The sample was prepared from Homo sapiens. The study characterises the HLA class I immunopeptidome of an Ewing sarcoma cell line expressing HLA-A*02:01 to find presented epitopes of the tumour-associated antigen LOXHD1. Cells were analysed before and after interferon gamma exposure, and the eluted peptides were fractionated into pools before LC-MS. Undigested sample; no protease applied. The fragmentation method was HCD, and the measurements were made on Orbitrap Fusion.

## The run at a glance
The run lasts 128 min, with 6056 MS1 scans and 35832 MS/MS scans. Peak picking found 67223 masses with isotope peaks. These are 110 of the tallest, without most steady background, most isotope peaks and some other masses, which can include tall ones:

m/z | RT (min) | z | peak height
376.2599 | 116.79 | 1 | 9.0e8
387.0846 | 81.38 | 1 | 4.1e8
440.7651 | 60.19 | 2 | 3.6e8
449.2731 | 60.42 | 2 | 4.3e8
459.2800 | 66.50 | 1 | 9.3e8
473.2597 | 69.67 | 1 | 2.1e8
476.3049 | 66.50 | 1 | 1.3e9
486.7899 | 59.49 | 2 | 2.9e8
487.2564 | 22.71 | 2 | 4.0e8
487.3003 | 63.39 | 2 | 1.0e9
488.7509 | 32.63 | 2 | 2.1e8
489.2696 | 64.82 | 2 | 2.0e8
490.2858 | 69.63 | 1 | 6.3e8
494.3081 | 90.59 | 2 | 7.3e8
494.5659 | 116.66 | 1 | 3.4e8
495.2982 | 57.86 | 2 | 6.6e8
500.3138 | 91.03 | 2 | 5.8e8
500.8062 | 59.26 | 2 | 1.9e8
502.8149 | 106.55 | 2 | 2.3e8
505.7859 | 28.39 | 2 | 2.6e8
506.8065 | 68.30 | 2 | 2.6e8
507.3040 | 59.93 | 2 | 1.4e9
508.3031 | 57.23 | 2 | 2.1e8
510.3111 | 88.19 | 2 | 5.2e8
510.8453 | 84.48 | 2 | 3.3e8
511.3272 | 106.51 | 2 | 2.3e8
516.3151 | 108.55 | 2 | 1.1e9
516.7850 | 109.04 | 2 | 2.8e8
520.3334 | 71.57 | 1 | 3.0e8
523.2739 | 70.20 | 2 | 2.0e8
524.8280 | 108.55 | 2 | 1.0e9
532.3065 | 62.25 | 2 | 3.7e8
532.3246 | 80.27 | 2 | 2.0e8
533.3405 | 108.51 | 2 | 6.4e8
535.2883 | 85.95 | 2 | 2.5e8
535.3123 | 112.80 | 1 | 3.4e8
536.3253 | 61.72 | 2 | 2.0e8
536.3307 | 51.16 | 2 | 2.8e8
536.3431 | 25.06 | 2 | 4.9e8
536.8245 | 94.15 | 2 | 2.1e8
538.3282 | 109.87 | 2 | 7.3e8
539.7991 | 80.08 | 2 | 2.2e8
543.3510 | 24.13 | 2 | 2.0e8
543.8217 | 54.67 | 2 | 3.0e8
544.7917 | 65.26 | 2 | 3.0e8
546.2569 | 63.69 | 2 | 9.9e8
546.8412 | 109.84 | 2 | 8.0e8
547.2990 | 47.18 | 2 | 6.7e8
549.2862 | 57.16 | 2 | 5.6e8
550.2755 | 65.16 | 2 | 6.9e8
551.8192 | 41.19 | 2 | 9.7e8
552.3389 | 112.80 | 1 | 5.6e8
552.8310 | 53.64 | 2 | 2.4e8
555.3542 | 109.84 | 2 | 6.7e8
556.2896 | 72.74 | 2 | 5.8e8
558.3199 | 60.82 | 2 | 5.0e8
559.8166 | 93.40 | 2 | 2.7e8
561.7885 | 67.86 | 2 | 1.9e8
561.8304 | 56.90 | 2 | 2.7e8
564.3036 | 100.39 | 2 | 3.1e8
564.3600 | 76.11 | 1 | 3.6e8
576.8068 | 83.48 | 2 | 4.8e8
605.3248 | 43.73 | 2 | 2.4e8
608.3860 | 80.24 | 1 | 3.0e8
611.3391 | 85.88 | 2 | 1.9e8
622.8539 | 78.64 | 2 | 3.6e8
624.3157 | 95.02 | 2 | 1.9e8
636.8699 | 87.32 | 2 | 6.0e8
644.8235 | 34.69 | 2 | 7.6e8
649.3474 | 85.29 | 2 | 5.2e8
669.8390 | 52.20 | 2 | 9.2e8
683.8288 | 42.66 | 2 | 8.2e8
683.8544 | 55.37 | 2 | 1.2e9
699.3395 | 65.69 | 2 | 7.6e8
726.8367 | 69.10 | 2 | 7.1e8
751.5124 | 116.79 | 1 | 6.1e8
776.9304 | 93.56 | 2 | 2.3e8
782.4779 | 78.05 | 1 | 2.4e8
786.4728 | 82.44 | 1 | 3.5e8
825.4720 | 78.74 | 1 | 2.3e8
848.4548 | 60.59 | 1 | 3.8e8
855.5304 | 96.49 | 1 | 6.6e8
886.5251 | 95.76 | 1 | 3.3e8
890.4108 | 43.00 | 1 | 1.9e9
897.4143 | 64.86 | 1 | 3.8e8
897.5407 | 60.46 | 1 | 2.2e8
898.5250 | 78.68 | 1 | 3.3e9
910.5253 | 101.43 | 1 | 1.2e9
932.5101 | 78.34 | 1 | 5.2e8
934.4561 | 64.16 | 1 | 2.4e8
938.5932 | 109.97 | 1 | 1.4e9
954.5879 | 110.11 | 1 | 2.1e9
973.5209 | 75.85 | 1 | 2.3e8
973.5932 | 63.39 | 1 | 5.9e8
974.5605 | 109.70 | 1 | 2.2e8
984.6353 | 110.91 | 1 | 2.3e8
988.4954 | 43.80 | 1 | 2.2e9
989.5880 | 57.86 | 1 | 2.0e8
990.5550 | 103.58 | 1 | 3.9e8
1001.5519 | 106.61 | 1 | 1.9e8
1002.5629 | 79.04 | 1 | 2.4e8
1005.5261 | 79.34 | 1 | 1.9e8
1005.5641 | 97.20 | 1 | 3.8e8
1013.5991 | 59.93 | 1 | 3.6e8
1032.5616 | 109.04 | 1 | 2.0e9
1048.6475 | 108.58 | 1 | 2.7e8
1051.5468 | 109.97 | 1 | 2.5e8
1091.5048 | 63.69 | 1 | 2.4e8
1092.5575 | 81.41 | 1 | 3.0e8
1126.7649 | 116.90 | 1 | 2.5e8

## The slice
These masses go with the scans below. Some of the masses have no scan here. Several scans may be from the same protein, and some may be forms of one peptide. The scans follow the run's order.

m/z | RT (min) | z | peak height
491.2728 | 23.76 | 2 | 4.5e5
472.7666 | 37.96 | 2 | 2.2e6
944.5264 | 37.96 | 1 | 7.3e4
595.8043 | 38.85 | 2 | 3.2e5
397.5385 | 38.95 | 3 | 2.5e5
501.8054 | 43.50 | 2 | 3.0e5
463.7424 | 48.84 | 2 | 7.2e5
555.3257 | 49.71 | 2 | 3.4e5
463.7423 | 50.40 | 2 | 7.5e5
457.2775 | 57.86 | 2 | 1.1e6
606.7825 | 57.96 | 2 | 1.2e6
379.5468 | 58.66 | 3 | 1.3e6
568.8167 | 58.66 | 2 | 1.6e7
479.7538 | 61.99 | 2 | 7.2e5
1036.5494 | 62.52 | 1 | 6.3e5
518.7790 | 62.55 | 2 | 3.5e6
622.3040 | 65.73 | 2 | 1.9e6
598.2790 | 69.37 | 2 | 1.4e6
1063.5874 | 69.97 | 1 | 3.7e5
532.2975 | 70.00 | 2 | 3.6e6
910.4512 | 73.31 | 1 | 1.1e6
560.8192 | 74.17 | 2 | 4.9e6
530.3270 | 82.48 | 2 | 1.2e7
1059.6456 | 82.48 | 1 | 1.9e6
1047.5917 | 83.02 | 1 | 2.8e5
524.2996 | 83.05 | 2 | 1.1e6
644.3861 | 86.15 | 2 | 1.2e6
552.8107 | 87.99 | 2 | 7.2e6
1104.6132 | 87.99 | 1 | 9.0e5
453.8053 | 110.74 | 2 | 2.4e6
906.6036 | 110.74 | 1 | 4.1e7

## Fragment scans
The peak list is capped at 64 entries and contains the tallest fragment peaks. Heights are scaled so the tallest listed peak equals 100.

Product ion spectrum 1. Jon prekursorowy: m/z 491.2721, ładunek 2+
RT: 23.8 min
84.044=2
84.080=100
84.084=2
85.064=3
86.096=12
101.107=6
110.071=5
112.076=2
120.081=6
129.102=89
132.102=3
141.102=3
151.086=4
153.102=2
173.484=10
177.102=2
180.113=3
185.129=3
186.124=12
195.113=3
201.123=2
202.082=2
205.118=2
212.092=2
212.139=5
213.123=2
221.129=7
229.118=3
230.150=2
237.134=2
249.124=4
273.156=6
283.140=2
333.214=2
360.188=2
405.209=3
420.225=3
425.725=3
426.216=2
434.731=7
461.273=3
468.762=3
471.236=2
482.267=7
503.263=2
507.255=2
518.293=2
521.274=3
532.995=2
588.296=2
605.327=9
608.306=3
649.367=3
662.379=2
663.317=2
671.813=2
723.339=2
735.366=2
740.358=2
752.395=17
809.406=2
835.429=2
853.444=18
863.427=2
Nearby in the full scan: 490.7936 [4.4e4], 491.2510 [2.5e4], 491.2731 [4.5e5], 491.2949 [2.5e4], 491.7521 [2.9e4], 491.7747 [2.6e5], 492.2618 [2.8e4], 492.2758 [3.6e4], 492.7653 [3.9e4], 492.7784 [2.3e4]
Top candidate: KTFSGKSNL
ID confidence: confident
From: Zinc finger protein OZF (ZNF146, Q15072)
Fragment assignments:
  84.080 Imm-K-NH3
  86.096 Imm-L/I
  101.107 a1
  120.081 Imm-F
  132.102 y1
  212.139 b2-H2O
  213.123 b2-NH3
  229.118 y2-NH3
  230.150 b2
  273.156 internal SGK
  360.188 b3-NH3
  420.225 internal FSGK
  425.725 b8 2+
  461.273 y4
  482.267 precursor-H2O 2+
  503.263 b5-H2O
  518.293 y5
  521.274 b5
  588.296 y6-NH3
  605.327 y6
  649.367 b6
  735.366 y7-NH3
  752.395 y7
  835.429 y8-H2O
  853.444 y8

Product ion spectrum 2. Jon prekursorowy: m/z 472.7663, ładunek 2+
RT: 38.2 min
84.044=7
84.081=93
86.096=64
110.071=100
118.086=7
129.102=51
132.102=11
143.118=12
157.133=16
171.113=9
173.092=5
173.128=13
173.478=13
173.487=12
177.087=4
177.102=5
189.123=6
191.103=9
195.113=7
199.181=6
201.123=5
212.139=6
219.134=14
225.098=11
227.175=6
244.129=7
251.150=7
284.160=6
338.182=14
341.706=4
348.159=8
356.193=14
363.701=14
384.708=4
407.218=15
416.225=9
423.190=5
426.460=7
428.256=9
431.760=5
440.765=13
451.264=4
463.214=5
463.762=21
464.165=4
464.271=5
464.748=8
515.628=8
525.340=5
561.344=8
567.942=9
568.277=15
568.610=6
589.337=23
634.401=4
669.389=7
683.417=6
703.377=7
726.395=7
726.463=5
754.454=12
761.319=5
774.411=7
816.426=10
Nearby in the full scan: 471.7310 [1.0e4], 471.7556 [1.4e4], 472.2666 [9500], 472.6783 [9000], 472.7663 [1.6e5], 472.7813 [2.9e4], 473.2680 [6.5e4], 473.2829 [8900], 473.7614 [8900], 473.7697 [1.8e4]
Top candidate: KM[Oxidation]SLIHSI
ID confidence: fairly confident
From: Mediator of RNA polymerase II transcription subunit 23 (MED23, Q9ULK4)
Fragment assignments:
  84.081 Imm-K-NH3
  86.096 Imm-L/I
  110.071 Imm-H
  132.102 y1
  201.123 y2-H2O
  212.139 b2-CH4SO
  219.134 y2
  338.182 y3-H2O
  348.159 internal M[Oxidation]SL
  356.193 y3
  363.701 b6 2+
  407.218 b7 2+
  440.765 precursor-CH4SO 2+
  451.264 y4-H2O
  463.762 precursor-H2O 2+
  525.340 b5-CH4SO
  561.344 a5
  589.337 b5
  669.389 y6
  726.395 b6
  816.426 y7

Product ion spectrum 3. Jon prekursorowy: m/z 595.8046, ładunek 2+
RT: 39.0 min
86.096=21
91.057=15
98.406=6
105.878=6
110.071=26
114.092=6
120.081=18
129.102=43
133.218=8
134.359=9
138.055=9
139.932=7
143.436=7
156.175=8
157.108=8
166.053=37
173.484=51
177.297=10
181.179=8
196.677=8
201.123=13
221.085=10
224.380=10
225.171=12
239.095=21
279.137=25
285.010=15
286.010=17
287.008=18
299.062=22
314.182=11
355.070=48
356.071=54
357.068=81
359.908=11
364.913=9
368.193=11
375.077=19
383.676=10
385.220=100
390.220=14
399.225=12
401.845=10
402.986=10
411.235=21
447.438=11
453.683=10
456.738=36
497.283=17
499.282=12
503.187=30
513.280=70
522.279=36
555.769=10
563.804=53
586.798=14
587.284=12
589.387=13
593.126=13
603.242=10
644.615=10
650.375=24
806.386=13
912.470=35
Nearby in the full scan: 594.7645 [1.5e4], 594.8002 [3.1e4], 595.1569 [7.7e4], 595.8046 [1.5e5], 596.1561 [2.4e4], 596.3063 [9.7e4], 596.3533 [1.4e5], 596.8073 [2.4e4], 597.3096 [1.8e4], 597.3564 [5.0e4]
Top candidate: RLDHKFDLM[Oxidation]
ID confidence: confident
From: Tubulin alpha-1B chain (TUBA1B, P68363) (or a close relative)
Fragment assignments:
  86.096 Imm-L/I
  110.071 Imm-H
  120.081 Imm-F
  166.053 y1
  279.137 y2
  368.193 b3-NH3
  385.220 b3
  390.220 b6-H2O 2+
  399.225 b6 2+
  456.738 b7 2+
  513.280 b8 2+
  522.279 b4
  563.804 precursor-CH4SO 2+
  586.798 precursor-H2O 2+
  650.375 b5
  806.386 y6
  912.470 b7

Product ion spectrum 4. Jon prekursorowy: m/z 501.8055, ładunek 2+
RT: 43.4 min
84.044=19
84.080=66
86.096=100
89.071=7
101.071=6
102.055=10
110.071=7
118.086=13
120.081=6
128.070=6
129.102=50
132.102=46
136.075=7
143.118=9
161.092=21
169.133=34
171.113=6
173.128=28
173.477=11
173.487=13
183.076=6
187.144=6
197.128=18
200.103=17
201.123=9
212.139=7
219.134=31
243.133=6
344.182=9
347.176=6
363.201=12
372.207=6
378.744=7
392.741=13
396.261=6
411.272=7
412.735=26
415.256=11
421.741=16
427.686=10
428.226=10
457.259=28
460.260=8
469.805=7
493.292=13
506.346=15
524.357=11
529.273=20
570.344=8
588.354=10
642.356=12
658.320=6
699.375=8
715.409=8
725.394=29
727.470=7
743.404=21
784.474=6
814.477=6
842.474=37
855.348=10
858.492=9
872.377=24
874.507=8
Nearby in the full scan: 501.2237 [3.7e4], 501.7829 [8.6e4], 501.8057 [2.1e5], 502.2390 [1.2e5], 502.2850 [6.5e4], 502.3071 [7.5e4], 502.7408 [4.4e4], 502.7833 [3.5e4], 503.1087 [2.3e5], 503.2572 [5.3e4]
Top candidate: KM[Oxidation]AKIPVSL
ID confidence: confident
From: Transcription factor Gibbin (AHDC1, Q5TGY3)
Fragment assignments:
  84.080 Imm-K-NH3
  86.096 Imm-L/I
  132.102 y1
  201.123 y2-H2O
  212.139 b2-CH4SO
  219.134 y2
  347.176 b3
  392.741 b7 2+
  411.272 b4-CH4SO
  415.256 y4
  457.259 b4-H2O
  460.260 internal M[Oxidation]AKI
  469.805 precursor-CH4SO 2+
  493.292 precursor-NH3 2+
  524.357 b5-CH4SO
  570.344 b5-H2O
  588.354 b5
  727.470 y7
  784.474 b7
  874.507 y8

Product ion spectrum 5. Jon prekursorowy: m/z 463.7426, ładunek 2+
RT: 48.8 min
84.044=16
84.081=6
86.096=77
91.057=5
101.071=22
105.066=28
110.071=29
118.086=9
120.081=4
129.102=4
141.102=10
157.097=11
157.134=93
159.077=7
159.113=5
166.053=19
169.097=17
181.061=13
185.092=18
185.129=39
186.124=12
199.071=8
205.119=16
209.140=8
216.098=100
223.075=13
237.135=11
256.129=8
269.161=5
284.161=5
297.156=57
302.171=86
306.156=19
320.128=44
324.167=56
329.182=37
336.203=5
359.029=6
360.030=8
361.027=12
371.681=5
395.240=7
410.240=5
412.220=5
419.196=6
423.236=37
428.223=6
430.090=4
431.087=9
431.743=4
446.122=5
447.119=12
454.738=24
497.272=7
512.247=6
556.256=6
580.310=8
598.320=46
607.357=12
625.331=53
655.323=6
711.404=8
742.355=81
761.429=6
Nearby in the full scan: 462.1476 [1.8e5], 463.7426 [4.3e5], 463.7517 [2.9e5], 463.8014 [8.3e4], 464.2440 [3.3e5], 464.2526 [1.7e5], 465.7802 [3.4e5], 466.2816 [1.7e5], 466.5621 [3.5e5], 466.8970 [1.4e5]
Top candidate: ALSVHVPGM[Oxidation]
ID confidence: confident
From: Lysine-specific histone demethylase 2 (KDM1B, Q8NB78)
Fragment assignments:
  86.096 Imm-L/I
  110.071 Imm-H
  157.134 a2
  159.077 y2-CH4SO
  166.053 y1
  185.129 b2
  223.075 y2
  256.129 y3-CH4SO
  306.156 internal SVH-H2O
  320.128 y3
  324.167 internal SVH
  336.203 internal VHV
  371.681 y7 2+
  419.196 y4
  423.236 internal SVHV
  428.223 y8 2+
  431.743 precursor-CH4SO 2+
  454.738 precursor-H2O 2+
  556.256 y5
  607.357 b6
  655.323 y6
  742.355 y7
  761.429 b8
Likely interfering peptide: SQIPAQPSV/2 at m/z 463.75, with y1 118.086, y2 205.119, b2 216.098, y3 302.171, b3 329.182, b5 497.272, y6 598.320, b6 625.331, y7 711.404

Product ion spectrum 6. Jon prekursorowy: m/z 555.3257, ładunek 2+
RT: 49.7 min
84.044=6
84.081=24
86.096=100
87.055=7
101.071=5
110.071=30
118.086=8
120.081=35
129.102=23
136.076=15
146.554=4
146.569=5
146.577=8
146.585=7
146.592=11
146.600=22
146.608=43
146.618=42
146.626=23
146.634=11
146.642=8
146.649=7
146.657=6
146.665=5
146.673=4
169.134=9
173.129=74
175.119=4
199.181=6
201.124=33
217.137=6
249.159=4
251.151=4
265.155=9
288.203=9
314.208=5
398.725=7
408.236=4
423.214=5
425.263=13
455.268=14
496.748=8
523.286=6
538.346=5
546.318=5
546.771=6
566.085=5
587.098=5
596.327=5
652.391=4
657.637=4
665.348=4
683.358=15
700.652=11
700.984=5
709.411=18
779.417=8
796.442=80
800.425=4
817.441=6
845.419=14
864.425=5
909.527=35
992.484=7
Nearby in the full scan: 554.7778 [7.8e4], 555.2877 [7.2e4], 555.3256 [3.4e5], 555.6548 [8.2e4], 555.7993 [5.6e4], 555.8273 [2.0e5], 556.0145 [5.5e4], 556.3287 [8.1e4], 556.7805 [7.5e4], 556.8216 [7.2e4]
Top candidate: SLISGNLHRI
ID confidence: confident
From: F-box/WD repeat-containing protein 5 (FBXW5, Q969U6)
Fragment assignments:
  86.096 Imm-L/I
  87.055 Imm-N
  110.071 Imm-H
  173.129 a2
  201.124 b2
  251.151 internal LH
  288.203 y2
  314.208 b3
  398.725 y7 2+
  408.236 y3-NH3
  425.263 y3
  455.268 y8 2+
  538.346 y4
  546.318 precursor-H2O 2+
  652.391 y5
  709.411 y6
  779.417 y7-NH3
  796.442 y7
  909.527 y8

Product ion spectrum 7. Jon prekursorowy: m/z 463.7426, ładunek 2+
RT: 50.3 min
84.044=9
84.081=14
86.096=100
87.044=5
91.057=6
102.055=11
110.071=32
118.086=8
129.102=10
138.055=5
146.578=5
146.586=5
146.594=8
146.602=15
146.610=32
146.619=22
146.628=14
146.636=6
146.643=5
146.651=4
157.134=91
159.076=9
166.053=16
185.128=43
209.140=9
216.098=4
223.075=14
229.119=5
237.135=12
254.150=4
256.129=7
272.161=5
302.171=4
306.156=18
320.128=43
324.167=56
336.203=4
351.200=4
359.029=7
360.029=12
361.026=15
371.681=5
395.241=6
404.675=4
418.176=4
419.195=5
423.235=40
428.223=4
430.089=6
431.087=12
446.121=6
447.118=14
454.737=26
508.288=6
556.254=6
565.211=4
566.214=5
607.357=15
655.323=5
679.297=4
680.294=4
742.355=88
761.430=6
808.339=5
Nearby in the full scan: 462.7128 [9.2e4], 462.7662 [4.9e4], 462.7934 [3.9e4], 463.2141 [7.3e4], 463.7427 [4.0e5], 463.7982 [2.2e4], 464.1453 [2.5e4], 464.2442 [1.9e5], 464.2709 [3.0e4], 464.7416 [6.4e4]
The same precursor as scan 5. The peaks in common include scan 5's y2, y3, y4, y5, y6, y7, y7 2+ and y8 2+.
Top candidate: ALSVHVPGM[Oxidation]
ID confidence: confident
From: Lysine-specific histone demethylase 2 (KDM1B, Q8NB78)
Fragment assignments:
  86.096 Imm-L/I
  102.055 y1-CH4SO
  110.071 Imm-H
  157.134 a2
  159.076 y2-CH4SO
  166.053 y1
  185.128 b2
  209.140 internal VH-CO
  223.075 y2
  237.135 internal VH
  254.150 b3-H2O
  256.129 y3-CH4SO
  272.161 b3
  306.156 internal SVH-H2O
  320.128 y3
  324.167 internal SVH
  336.203 internal VHV
  371.681 y7 2+
  419.195 y4
  423.235 internal SVHV
  428.223 y8 2+
  454.737 precursor-H2O 2+
  508.288 b5
  556.254 y5
  607.357 b6
  655.323 y6
  742.355 y7
  761.430 b8

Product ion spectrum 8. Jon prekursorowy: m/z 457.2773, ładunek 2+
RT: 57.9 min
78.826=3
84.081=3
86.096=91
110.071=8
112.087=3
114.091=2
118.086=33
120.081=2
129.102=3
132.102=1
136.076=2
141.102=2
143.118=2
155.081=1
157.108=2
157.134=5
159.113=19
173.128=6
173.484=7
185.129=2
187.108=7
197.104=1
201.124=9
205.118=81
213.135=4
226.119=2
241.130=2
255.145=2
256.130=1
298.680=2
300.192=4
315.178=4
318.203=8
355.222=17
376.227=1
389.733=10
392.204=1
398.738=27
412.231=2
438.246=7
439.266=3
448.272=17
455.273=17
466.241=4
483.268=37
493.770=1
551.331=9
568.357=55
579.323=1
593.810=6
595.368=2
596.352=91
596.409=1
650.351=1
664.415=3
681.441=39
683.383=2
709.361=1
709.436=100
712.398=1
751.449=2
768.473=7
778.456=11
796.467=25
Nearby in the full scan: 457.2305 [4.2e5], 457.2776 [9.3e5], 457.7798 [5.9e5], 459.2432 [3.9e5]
Top candidate: RTGPALLSV
ID confidence: confident
From: Glycine cleavage system H protein, mitochondrial (GCSH, P23434)
Fragment assignments:
  86.096 Imm-L/I
  112.087 Imm-R-NH3
  118.086 y1
  155.081 internal GP
  157.134 internal AL-CO
  173.128 internal LS-CO
  185.129 internal AL
  187.108 y2-H2O
  201.124 internal LS
  205.118 y2
  226.119 internal GPA
  241.130 b2-NH3
  256.130 internal TGP
  298.680 b6 2+
  300.192 y3-H2O
  315.178 b3
  318.203 y3
  355.222 b7 2+
  389.733 b8-H2O 2+
  398.738 b8 2+
  412.231 b4
  448.272 precursor-H2O 2+
  455.273 a5
  466.241 b5-NH3
  483.268 b5
  568.357 a6
  579.323 b6-NH3
  596.352 b6
  681.441 a7
  709.436 b7
  768.473 a8
  778.456 b8-H2O
  796.467 b8

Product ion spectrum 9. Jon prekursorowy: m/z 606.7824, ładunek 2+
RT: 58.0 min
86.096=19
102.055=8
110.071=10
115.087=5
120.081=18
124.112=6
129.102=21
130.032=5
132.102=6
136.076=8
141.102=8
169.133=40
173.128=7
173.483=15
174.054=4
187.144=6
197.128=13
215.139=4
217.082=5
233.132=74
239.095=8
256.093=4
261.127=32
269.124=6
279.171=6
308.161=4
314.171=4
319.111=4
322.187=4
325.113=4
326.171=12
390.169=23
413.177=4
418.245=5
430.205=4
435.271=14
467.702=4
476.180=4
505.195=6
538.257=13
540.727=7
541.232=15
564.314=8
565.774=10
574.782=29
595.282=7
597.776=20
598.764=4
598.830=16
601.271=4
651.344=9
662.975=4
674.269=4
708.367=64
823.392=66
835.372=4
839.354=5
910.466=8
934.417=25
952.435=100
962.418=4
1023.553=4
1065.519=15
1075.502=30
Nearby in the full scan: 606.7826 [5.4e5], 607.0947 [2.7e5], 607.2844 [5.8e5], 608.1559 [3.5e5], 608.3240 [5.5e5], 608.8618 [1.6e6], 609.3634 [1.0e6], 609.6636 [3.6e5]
Top candidate: M[Oxidation]LEDGSERFL
ID confidence: confident
From: Anaphase-promoting complex subunit 16 (ANAPC16, Q96DE5)
Fragment assignments:
  86.096 Imm-L/I
  102.055 Imm-E
  120.081 Imm-F
  132.102 y1
  197.128 b2-CH4SO
  217.082 internal SE
  233.132 a2
  261.127 b2
  279.171 y2
  326.171 b3-CH4SO
  390.169 b3
  418.245 y3-NH3
  430.205 internal GSER
  435.271 y3
  467.702 b8 2+
  505.195 b4
  541.232 b9 2+
  564.314 y4
  574.782 precursor-CH4SO 2+
  597.776 precursor-H2O 2+
  651.344 y5
  708.367 y6
  823.392 y7
  934.417 y8-H2O
  952.435 y8
  1065.519 y9

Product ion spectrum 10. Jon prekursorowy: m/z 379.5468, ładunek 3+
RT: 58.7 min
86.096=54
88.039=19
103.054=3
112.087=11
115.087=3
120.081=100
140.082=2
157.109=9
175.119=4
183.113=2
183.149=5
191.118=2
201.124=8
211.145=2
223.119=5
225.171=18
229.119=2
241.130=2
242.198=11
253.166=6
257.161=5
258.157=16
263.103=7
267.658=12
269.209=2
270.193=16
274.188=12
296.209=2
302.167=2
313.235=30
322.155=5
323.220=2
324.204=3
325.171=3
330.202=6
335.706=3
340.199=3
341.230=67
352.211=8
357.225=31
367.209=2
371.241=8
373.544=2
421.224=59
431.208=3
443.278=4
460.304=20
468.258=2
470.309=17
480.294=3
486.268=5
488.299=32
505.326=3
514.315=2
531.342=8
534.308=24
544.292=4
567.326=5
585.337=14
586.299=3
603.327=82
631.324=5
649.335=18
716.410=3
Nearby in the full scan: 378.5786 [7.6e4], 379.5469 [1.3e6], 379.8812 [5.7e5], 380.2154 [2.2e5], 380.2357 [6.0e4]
Top candidate: RLAFDIM[Oxidation]RV
ID confidence: confident
From: Histone-lysine N-methyltransferase SMYD3 (SMYD3, Q9H7B4)
Fragment assignments:
  86.096 Imm-L/I
  88.039 Imm-D
  112.087 Imm-R-NH3
  120.081 Imm-F
  201.124 internal DI-CO
  229.119 internal DI
  242.198 a2
  253.166 b2-NH3
  257.161 y2-NH3
  263.103 internal FD
  267.658 y4 2+
  270.193 b2
  274.188 y2
  302.167 b5 2+
  313.235 a3
  323.220 b3-H2O
  324.204 b3-NH3
  325.171 y5 2+
  341.230 b3
  357.225 y3-CH4SO
  373.544 precursor-H2O 3+
  421.224 y3
  460.304 a4
  470.309 y4-CH4SO
  488.299 b4
  534.308 y4
  585.337 y5-CH4SO
  586.299 b5-NH3
  603.327 b5
  631.324 y5-H2O
  649.335 y5
  716.410 b6

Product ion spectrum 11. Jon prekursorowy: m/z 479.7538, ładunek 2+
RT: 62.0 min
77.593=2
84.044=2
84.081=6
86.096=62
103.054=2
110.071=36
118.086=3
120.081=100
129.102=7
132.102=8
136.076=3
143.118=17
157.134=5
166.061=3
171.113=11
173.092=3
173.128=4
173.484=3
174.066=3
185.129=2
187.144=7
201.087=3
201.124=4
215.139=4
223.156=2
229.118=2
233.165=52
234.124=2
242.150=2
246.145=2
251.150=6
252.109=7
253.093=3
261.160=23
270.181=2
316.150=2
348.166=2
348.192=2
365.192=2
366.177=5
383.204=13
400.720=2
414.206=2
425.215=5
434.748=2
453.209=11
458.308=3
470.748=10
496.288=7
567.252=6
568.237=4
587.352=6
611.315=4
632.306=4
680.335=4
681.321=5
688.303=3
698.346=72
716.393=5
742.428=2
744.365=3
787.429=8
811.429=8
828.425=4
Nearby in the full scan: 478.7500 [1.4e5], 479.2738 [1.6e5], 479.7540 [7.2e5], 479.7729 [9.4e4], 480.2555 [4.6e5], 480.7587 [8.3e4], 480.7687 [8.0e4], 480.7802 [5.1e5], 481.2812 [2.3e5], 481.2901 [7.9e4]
Top candidate: FLSDIHNI
ID confidence: confident
From: 5'-3' exoribonuclease 1 (XRN1, Q8IZH2)
Fragment assignments:
  86.096 Imm-L/I
  110.071 Imm-H
  120.081 Imm-F
  132.102 y1
  173.128 internal LS-CO
  201.124 internal LS
  223.156 internal IH-CO
  229.118 y2-NH3
  233.165 a2
  246.145 y2
  251.150 internal IH
  252.109 internal HN
  261.160 b2
  316.150 internal LSD
  348.192 b3
  365.192 y3-H2O
  366.177 y3-NH3
  383.204 y3
  414.206 b7 2+
  453.209 internal SDIH
  470.748 precursor-H2O 2+
  496.288 y4
  611.315 y5
  680.335 y6-H2O
  681.321 y6-NH3
  698.346 y6
  811.429 y7
Likely interfering peptide: GLAEELVRA/2 at m/z 479.27, with b2 171.113, b3 242.150, y4 458.308, y5 587.352, y6 716.393, y7 787.429

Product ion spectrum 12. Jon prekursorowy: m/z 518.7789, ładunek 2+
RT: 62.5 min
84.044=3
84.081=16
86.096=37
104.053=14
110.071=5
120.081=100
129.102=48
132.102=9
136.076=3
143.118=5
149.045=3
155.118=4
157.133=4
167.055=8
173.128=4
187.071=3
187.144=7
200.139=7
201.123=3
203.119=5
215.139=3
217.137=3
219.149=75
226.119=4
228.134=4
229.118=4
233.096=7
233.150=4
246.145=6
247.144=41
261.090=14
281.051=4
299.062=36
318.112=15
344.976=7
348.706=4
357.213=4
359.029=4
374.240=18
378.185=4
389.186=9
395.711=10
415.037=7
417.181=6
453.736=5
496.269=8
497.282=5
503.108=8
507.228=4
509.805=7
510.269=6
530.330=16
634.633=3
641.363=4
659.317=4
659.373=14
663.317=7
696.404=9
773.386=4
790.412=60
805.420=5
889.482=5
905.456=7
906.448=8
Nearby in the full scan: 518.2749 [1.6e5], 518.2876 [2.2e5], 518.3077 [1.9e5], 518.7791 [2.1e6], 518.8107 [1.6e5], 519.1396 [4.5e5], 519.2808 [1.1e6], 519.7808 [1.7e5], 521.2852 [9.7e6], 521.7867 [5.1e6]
Top candidate: FVMEGVKNL
ID confidence: confident
From: Sec1 family domain-containing protein 1 (SCFD1, Q8WVM8)
Fragment assignments:
  84.044 Imm-E-H2O
  84.081 Imm-K-NH3
  86.096 Imm-L/I
  104.053 Imm-M
  120.081 Imm-F
  132.102 y1
  187.071 internal EG
  219.149 a2
  228.134 y2-H2O
  229.118 y2-NH3
  233.096 internal ME-CO
  246.145 y2
  247.144 b2
  261.090 internal ME
  318.112 internal MEG
  357.213 y3-NH3
  374.240 y3
  378.185 b3
  395.711 y7 2+
  417.181 internal VMEG
  507.228 b4
  510.269 precursor-NH3 2+
  530.330 y5
  641.363 y6-H2O
  659.373 y6
  663.317 b6
  773.386 y7-NH3
  790.412 y7
  889.482 y8
  905.456 b8

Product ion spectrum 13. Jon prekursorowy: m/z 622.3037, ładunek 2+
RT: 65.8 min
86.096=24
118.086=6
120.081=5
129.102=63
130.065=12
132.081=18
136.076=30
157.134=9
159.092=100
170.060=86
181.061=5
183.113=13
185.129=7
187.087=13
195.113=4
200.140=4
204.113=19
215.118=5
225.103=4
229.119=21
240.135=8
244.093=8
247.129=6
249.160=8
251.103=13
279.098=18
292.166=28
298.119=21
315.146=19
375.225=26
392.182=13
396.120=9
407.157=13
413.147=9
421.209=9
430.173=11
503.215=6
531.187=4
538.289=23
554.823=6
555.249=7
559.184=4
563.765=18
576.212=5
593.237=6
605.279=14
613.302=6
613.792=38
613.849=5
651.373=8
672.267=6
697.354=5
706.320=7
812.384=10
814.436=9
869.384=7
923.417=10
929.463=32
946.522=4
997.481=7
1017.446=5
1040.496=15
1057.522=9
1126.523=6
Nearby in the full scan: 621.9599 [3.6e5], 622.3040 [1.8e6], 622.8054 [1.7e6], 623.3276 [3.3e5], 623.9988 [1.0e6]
Top candidate: WQDYIYKEV
ID confidence: confident
From: Gem-associated protein 6 (GEMIN6, Q8WXD5)
Fragment assignments:
  86.096 Imm-L/I
  118.086 y1
  136.076 Imm-Y
  159.092 Imm-W
  229.119 y2-H2O
  244.093 internal QD
  247.129 y2
  251.103 internal DY-CO
  279.098 internal DY
  292.166 internal YK
  298.119 b2-NH3
  315.146 b2
  375.225 y3
  392.182 internal DYI
  407.157 internal QDY
  413.147 b3-NH3
  421.209 internal YKE
  430.173 b3
  538.289 y4
  555.249 b8-NH3 2+
  563.765 b8 2+
  576.212 b4-NH3
  593.237 b4
  613.302 precursor-H2O 2+
  613.792 precursor-NH3 2+
  651.373 y5
  706.320 b5
  814.436 y6
  869.384 b6
  929.463 y7
  997.481 b7
  1040.496 y8-NH3
  1057.522 y8
  1126.523 b8

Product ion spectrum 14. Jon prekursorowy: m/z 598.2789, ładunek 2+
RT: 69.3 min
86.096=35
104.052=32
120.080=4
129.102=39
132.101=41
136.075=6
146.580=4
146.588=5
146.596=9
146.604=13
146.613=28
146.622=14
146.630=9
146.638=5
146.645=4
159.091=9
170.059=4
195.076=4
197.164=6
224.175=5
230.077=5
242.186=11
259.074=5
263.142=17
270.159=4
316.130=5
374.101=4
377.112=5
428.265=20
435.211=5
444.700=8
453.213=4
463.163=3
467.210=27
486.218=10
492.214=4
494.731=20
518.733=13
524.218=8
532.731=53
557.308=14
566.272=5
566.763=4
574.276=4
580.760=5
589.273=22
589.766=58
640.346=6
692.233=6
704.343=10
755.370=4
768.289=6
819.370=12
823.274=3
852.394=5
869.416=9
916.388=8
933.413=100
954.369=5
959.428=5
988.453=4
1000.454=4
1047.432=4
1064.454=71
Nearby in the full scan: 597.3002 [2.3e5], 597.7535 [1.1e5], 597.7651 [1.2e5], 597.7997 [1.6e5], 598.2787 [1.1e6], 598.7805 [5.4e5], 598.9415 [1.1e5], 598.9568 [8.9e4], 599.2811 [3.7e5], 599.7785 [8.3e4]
Top candidate: KLWEM[Oxidation]DNML
ID confidence: confident
From: MORF4 family-associated protein 1 (MRFAP1, Q9Y605) (or a close relative)
Fragment assignments:
  86.096 Imm-L/I
  104.052 Imm-M
  132.101 y1
  159.091 Imm-W
  224.175 b2-H2O
  230.077 internal DN
  242.186 b2
  263.142 y2
  316.130 internal WE
  377.112 internal M[Oxidation]DN
  428.265 b3
  463.163 internal WEM[Oxidation]
  467.210 b7 2+
  492.214 y4
  524.218 b8-NH3 2+
  532.731 b8 2+
  557.308 b4
  589.273 precursor-H2O 2+
  589.766 precursor-NH3 2+
  640.346 b5-CH4SO
  704.343 b5
  755.370 b6-CH4SO
  768.289 y6
  819.370 b6
  869.416 b7-CH4SO
  916.388 b7-NH3
  933.413 b7
  954.369 y7
  1000.454 b8-CH4SO
  1047.432 b8-NH3
  1064.454 b8

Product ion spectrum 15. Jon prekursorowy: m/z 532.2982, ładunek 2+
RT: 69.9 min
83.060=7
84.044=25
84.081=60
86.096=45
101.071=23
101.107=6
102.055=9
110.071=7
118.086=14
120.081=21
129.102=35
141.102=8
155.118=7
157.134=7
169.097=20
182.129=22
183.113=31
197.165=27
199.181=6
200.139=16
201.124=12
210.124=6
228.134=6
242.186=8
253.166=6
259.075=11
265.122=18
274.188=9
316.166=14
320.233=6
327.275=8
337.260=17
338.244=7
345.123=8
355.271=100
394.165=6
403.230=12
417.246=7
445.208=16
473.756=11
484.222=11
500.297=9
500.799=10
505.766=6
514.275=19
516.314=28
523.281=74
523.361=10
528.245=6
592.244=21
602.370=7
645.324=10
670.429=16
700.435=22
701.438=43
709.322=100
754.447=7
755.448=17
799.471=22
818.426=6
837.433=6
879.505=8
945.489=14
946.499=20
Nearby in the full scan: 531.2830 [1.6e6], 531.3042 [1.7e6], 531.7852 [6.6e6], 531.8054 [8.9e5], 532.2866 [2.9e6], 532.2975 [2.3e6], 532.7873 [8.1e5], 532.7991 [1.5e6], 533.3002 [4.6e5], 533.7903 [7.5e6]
Top candidate: KLIPAFEM[Oxidation]V
ID confidence: confident
From: LIM domain only protein 3 (LMO3, Q8TAP4) (or a close relative)
Fragment assignments:
  84.044 Imm-E-H2O
  84.081 Imm-K-NH3
  86.096 Imm-L/I
  101.107 a1
  102.055 Imm-E
  118.086 y1
  120.081 Imm-F
  141.102 internal PA-CO
  169.097 internal PA
  201.124 y2-CH4SO
  242.186 b2
  265.122 y2
  316.166 internal PAF
  327.275 a3
  337.260 b3-H2O
  338.244 b3-NH3
  355.271 b3
  394.165 y3
  445.208 internal PAFE
  473.756 b8 2+
  500.297 precursor-CH4SO 2+
  500.799 precursor-CH4SO 2+ 13C
  523.361 b5
  592.244 internal PAFEM[Oxidation]
  645.324 y6-CH4SO
  670.429 b6
  709.322 y6
  799.471 b7
  946.499 b8

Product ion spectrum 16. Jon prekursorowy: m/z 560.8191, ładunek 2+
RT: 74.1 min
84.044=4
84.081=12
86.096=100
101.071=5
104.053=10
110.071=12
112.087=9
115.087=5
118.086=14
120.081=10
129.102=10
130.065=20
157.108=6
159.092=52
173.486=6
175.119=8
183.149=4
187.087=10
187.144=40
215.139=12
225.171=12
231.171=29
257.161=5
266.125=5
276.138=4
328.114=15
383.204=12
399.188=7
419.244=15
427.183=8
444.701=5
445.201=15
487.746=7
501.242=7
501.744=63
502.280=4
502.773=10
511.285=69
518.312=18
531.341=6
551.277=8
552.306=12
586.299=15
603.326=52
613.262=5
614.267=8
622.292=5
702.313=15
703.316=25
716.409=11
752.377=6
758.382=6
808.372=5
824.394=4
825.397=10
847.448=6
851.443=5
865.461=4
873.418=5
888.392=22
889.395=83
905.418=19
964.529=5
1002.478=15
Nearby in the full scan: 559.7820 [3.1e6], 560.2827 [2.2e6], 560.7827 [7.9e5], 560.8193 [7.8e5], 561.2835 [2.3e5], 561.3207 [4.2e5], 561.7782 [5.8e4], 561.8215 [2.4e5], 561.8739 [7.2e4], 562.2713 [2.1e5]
Compared with scan 10, the neutral mass is about 15.99 Da lighter. The peaks in common include that scan's b5 and b6. Shifted by that mass: scan 10's y4 to 518.312.
Top candidate: RLAFDIMRV
ID confidence: confident
From: Histone-lysine N-methyltransferase SMYD3 (SMYD3, Q9H7B4)
Fragment assignments:
  86.096 Imm-L/I
  104.053 Imm-M
  112.087 Imm-R-NH3
  118.086 y1
  120.081 Imm-F
  257.161 y2-NH3
  502.280 b8 2+
  518.312 y4
  552.306 precursor-NH3 2+
  586.299 b5-NH3
  603.326 b5
  716.409 b6
  847.448 b7
  851.443 y7
  964.529 y8

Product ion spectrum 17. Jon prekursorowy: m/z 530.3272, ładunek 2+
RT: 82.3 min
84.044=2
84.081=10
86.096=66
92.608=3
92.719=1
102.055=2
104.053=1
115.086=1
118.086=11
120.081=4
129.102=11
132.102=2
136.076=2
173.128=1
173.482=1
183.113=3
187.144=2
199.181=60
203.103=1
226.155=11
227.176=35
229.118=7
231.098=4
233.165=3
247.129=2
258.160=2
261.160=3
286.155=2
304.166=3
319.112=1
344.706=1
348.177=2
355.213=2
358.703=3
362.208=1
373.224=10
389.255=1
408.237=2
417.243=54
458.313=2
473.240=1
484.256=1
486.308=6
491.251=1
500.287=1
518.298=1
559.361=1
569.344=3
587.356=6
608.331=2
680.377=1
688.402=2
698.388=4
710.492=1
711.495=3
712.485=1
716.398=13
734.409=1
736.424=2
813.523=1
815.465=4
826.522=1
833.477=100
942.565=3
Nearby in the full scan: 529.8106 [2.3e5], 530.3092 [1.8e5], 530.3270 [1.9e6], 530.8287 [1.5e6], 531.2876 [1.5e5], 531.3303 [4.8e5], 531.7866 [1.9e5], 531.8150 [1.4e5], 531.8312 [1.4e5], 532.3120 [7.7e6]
Top candidate: LIPKFLTEV
ID confidence: leaning
Other possibilities: PKFLTEVLL - doubtful
More than one sequence is compatible with the scan.
From: Mediator of RNA polymerase II transcription subunit 23 (MED23, Q9ULK4), if the peptide is right
Fragment assignments (best match):
  84.044 Imm-E-H2O
  84.081 Imm-K-NH3
  86.096 Imm-L/I
  102.055 Imm-E
  118.086 y1
  120.081 Imm-F
  199.181 a2
  203.103 internal TE-CO
  226.155 internal PK
  227.176 b2
  229.118 y2-H2O
  231.098 internal TE
  233.165 internal FL-CO
  247.129 y2
  261.160 internal FL
  348.177 y3
  362.208 internal FLT
  373.224 internal PKF
  389.255 internal KFL
  408.237 y7-H2O 2+
  417.243 y7 2+
  486.308 internal IPKF
  491.251 internal FLTE
  587.356 internal PKFLT
  608.331 y5
  716.398 internal PKFLTE
  736.424 y6
  813.523 b7
  815.465 y7-H2O
  833.477 y7
  942.565 b8

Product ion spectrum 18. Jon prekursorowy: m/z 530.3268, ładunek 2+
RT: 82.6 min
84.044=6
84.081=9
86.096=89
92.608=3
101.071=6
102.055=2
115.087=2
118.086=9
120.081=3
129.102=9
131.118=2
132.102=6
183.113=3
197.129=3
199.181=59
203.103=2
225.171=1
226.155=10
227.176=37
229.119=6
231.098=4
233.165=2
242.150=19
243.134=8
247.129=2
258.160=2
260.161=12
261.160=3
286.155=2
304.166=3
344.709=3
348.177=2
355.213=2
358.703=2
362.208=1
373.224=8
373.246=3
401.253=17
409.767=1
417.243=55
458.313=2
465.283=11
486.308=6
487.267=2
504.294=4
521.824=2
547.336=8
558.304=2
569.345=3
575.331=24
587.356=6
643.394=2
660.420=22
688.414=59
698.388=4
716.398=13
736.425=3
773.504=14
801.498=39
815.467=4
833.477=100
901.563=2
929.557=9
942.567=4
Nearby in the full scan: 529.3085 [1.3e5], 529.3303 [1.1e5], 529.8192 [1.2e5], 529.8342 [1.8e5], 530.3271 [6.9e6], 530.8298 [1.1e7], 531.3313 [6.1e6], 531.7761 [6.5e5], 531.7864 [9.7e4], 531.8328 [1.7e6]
Top candidate: PKFLTEVLL
ID confidence: fairly confident
Fragment assignments:
  84.044 Imm-E-H2O
  84.081 Imm-K-NH3
  86.096 Imm-L/I
  102.055 Imm-E
  120.081 Imm-F
  132.102 y1
  226.155 b2
  227.176 y2-H2O
  355.213 b3-H2O
  358.703 b6 2+
  362.208 internal FLT
  373.224 b3
  458.313 a4
  486.308 b4
  569.345 b5-H2O
  587.356 b5
  698.388 b6-H2O
  716.398 b6
  815.467 b7

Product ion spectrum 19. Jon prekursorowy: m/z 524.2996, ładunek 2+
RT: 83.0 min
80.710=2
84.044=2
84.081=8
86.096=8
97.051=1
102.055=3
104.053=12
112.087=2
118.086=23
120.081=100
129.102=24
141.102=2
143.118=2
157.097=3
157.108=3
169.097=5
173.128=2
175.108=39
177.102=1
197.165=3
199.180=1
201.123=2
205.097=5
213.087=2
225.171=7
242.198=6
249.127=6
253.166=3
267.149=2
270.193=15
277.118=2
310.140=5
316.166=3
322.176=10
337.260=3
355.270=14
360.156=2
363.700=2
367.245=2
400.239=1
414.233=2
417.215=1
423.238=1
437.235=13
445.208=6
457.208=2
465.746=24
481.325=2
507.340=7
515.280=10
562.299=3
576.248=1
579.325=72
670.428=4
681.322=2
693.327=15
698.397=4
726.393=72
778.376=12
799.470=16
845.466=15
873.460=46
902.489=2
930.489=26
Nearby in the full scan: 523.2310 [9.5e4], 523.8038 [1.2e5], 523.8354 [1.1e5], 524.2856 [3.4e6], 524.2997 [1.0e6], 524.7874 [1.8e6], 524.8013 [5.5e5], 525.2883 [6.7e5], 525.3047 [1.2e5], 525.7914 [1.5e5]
Relative to scan 15, this peptide measures about 16.00 Da lighter. Recurring here: that scan's b3, b6, b7 and y1. Moved by the same mass: scan 15's y2 to 249.127, y6 to 693.327.
Top candidate: KLIPAFEMV
ID confidence: fairly confident
From: LIM domain only protein 3 (LMO3, Q8TAP4) (or a close relative)
Fragment assignments:
  84.044 Imm-E-H2O
  84.081 Imm-K-NH3
  86.096 Imm-L/I
  102.055 Imm-E
  104.053 Imm-M
  118.086 y1
  120.081 Imm-F
  249.127 y2
  316.166 internal PAF
  337.260 b3-H2O
  355.270 b3
  360.156 y3-H2O
  400.239 b7 2+
  445.208 internal PAFE
  576.248 internal PAFEM
  670.428 b6
  693.327 y6
  799.470 b7
Likely interfering peptide: RLPPDFFGV/2 at m/z 524.29, with y2 175.108, b2 270.193, y3 322.176, b3 367.245, b5 579.325, y6 681.322, b6 726.393, y7 778.376, b7 873.460, b8 930.489

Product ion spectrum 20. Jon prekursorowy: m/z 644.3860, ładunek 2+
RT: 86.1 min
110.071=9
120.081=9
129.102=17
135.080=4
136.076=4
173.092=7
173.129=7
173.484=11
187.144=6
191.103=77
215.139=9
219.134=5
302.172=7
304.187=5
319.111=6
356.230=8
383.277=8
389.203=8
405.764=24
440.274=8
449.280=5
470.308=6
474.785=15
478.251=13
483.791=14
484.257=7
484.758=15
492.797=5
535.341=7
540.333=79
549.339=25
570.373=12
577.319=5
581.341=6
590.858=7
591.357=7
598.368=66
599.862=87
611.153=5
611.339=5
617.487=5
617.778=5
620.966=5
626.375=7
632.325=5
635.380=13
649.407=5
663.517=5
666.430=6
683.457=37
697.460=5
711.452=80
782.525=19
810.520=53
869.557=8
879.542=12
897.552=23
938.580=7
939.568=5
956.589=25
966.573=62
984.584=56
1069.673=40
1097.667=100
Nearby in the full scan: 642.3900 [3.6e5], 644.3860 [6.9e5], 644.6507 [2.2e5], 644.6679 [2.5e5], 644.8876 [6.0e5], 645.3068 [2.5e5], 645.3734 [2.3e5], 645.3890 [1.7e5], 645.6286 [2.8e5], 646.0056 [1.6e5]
Top candidate: RLISQIVSSITA
ID confidence: confident
From: Tubulin alpha-1B chain (TUBA1B, P68363) (or a close relative)
Fragment assignments:
  173.092 y2-H2O
  187.144 internal IT-CO
  191.103 y2
  215.139 internal IT
  302.172 internal SIT
  304.187 y3
  356.230 b6 2+
  383.277 b3
  389.203 internal SSIT
  405.764 b7 2+
  440.274 b8-H2O 2+
  449.280 b8 2+
  470.308 b4
  478.251 y5
  483.791 b9-H2O 2+
  492.797 b9 2+
  540.333 b10-H2O 2+
  549.339 b10 2+
  570.373 a5
  577.319 y6
  581.341 b5-NH3
  590.858 b11-H2O 2+
  591.357 b11-H2O 2+ 13C
  598.368 b5
  599.862 b11 2+
  635.380 precursor-H2O 2+
  683.457 a6
  711.452 b6
  782.525 a7
  810.520 b7
  869.557 a8
  879.542 b8-H2O
  897.552 b8
  956.589 a9
  966.573 b9-H2O
  984.584 b9
  1069.673 a10
  1097.667 b10

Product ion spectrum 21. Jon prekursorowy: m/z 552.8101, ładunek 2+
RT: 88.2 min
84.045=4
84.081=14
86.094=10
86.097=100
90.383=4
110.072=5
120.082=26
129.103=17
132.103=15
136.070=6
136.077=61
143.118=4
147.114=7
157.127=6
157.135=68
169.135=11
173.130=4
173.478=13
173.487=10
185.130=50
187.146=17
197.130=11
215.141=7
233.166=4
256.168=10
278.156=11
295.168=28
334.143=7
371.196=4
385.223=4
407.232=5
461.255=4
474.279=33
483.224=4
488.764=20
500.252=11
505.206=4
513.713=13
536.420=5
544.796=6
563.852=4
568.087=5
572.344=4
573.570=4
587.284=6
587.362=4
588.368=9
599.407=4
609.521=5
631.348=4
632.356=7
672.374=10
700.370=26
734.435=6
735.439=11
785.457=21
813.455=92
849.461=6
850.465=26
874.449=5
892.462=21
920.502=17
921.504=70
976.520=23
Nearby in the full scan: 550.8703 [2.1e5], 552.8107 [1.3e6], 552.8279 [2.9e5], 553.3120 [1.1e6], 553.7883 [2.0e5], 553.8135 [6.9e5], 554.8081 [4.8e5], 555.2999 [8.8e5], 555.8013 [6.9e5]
Top candidate: ALADFLPVMK
ID confidence: confident
From: Mediator of RNA polymerase II transcription subunit 23 (MED23, Q9ULK4)
Fragment assignments:
  84.081 Imm-K-NH3
  86.097 Imm-L/I
  120.082 Imm-F
  129.103 y1-H2O
  147.114 y1
  157.135 a2
  185.130 b2
  256.168 b3
  278.156 y2
  334.143 internal ADF
  371.196 b4
  474.279 y4
  500.252 b5-H2O
  587.362 y5
  631.348 b6
  734.435 y6
  849.461 y7
  920.502 y8

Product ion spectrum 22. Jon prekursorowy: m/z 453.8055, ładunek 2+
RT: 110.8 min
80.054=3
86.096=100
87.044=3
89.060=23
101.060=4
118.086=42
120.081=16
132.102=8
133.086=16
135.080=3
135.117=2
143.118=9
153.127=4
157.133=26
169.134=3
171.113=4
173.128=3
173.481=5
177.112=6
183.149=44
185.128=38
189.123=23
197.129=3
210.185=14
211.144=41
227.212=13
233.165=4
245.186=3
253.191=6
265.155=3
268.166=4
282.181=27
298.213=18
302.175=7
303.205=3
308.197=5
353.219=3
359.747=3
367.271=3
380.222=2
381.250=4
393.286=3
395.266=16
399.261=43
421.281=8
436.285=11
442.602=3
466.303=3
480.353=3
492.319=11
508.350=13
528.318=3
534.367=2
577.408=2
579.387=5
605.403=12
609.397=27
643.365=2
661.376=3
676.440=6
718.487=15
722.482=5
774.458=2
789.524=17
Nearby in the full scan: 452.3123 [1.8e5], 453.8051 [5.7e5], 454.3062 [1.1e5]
Top candidate: ALIPIPLAV
ID confidence: confident
From: Lymphocyte function-associated antigen 3 (CD58, P19256)
Fragment assignments:
  86.096 Imm-L/I
  118.086 y1
  157.133 a2
  171.113 y2-H2O
  183.149 internal IP-CO
  185.128 b2
  189.123 y2
  211.144 internal IP
  282.181 internal PLA
  298.213 b3
  308.197 internal PIP
  367.271 a4
  381.250 y4-H2O
  395.266 b4
  399.261 y4
  421.281 internal IPIP
  480.353 a5
  492.319 internal PIPLA
  508.350 b5
  577.408 a6
  605.403 b6
  609.397 y6
  718.487 b7
  722.482 y7
  789.524 b8

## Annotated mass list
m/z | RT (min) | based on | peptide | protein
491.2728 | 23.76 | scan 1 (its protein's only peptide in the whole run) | KTFSGKSNL | ZNF146 (rests on one peptide)
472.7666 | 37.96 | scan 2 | KM[Oxidation]SLIHSI | MED23
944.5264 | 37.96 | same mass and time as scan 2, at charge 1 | KM[Oxidation]SLIHSI | MED23
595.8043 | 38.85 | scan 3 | RLDHKFDLM[Oxidation] | TUBA1B (or a close relative)
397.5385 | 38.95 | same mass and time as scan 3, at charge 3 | RLDHKFDLM[Oxidation] | TUBA1B (or a close relative)
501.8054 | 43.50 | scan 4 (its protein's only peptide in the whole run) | KM[Oxidation]AKIPVSL | AHDC1 (rests on one peptide)
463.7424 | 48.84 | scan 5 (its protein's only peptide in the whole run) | ALSVHVPGM[Oxidation] | KDM1B (rests on one peptide)
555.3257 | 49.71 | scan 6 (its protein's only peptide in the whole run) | SLISGNLHRI | FBXW5 (rests on one peptide)
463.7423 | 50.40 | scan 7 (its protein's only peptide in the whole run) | ALSVHVPGM[Oxidation] | KDM1B (rests on one peptide)
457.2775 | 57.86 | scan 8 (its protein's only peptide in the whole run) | RTGPALLSV | GCSH (rests on one peptide)
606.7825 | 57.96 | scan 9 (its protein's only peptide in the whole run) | M[Oxidation]LEDGSERFL | ANAPC16 (rests on one peptide)
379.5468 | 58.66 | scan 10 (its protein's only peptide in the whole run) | RLAFDIM[Oxidation]RV | SMYD3 (rests on one peptide)
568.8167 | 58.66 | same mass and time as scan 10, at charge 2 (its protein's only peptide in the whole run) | RLAFDIM[Oxidation]RV | SMYD3 (rests on one peptide)
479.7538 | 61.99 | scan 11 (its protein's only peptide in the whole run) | FLSDIHNI | XRN1 (rests on one peptide)
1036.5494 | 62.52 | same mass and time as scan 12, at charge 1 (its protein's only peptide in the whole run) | FVMEGVKNL | SCFD1 (rests on one peptide)
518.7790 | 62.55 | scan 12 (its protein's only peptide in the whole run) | FVMEGVKNL | SCFD1 (rests on one peptide)
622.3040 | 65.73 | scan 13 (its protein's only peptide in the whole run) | WQDYIYKEV | GEMIN6 (rests on one peptide)
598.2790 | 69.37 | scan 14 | KLWEM[Oxidation]DNML | MRFAP1 (or a close relative)
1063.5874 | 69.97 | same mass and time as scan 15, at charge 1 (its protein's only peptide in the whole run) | KLIPAFEM[Oxidation]V | LMO3 (or a close relative) (rests on one peptide)
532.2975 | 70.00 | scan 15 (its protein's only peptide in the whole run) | KLIPAFEM[Oxidation]V | LMO3 (or a close relative) (rests on one peptide)
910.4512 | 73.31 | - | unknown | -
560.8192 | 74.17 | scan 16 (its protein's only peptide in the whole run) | RLAFDIMRV | SMYD3 (rests on one peptide)
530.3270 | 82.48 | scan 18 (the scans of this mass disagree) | PKFLTEVLL | -
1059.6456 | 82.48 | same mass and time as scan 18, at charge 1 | PKFLTEVLL | -
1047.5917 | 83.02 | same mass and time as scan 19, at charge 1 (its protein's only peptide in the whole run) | KLIPAFEMV | LMO3 (or a close relative) (rests on one peptide)
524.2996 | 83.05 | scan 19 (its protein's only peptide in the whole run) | KLIPAFEMV | LMO3 (or a close relative) (rests on one peptide)
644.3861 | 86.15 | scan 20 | RLISQIVSSITA | TUBA1B (or a close relative)
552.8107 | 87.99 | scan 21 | ALADFLPVMK | MED23
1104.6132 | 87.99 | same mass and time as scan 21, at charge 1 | ALADFLPVMK | MED23
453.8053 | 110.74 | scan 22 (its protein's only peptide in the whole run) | ALIPIPLAV | CD58 (rests on one peptide)
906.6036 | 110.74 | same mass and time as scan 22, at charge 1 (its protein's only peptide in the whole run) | ALIPIPLAV | CD58 (rests on one peptide)

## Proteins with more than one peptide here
- Scans 2 and 21: 2 peptides of Mediator of RNA polymerase II transcription subunit 23 (MED23, Q9ULK4). These scans cover residues 388-397 and 536-543 of its 1368 residues. Scan 17 may belong here too.
- Scans 3 and 20: 2 peptides of Tubulin alpha-1B chain (TUBA1B, P68363). These scans cover residues 229-240 and 390-398 of its 451 residues. Each could also come from a close relative.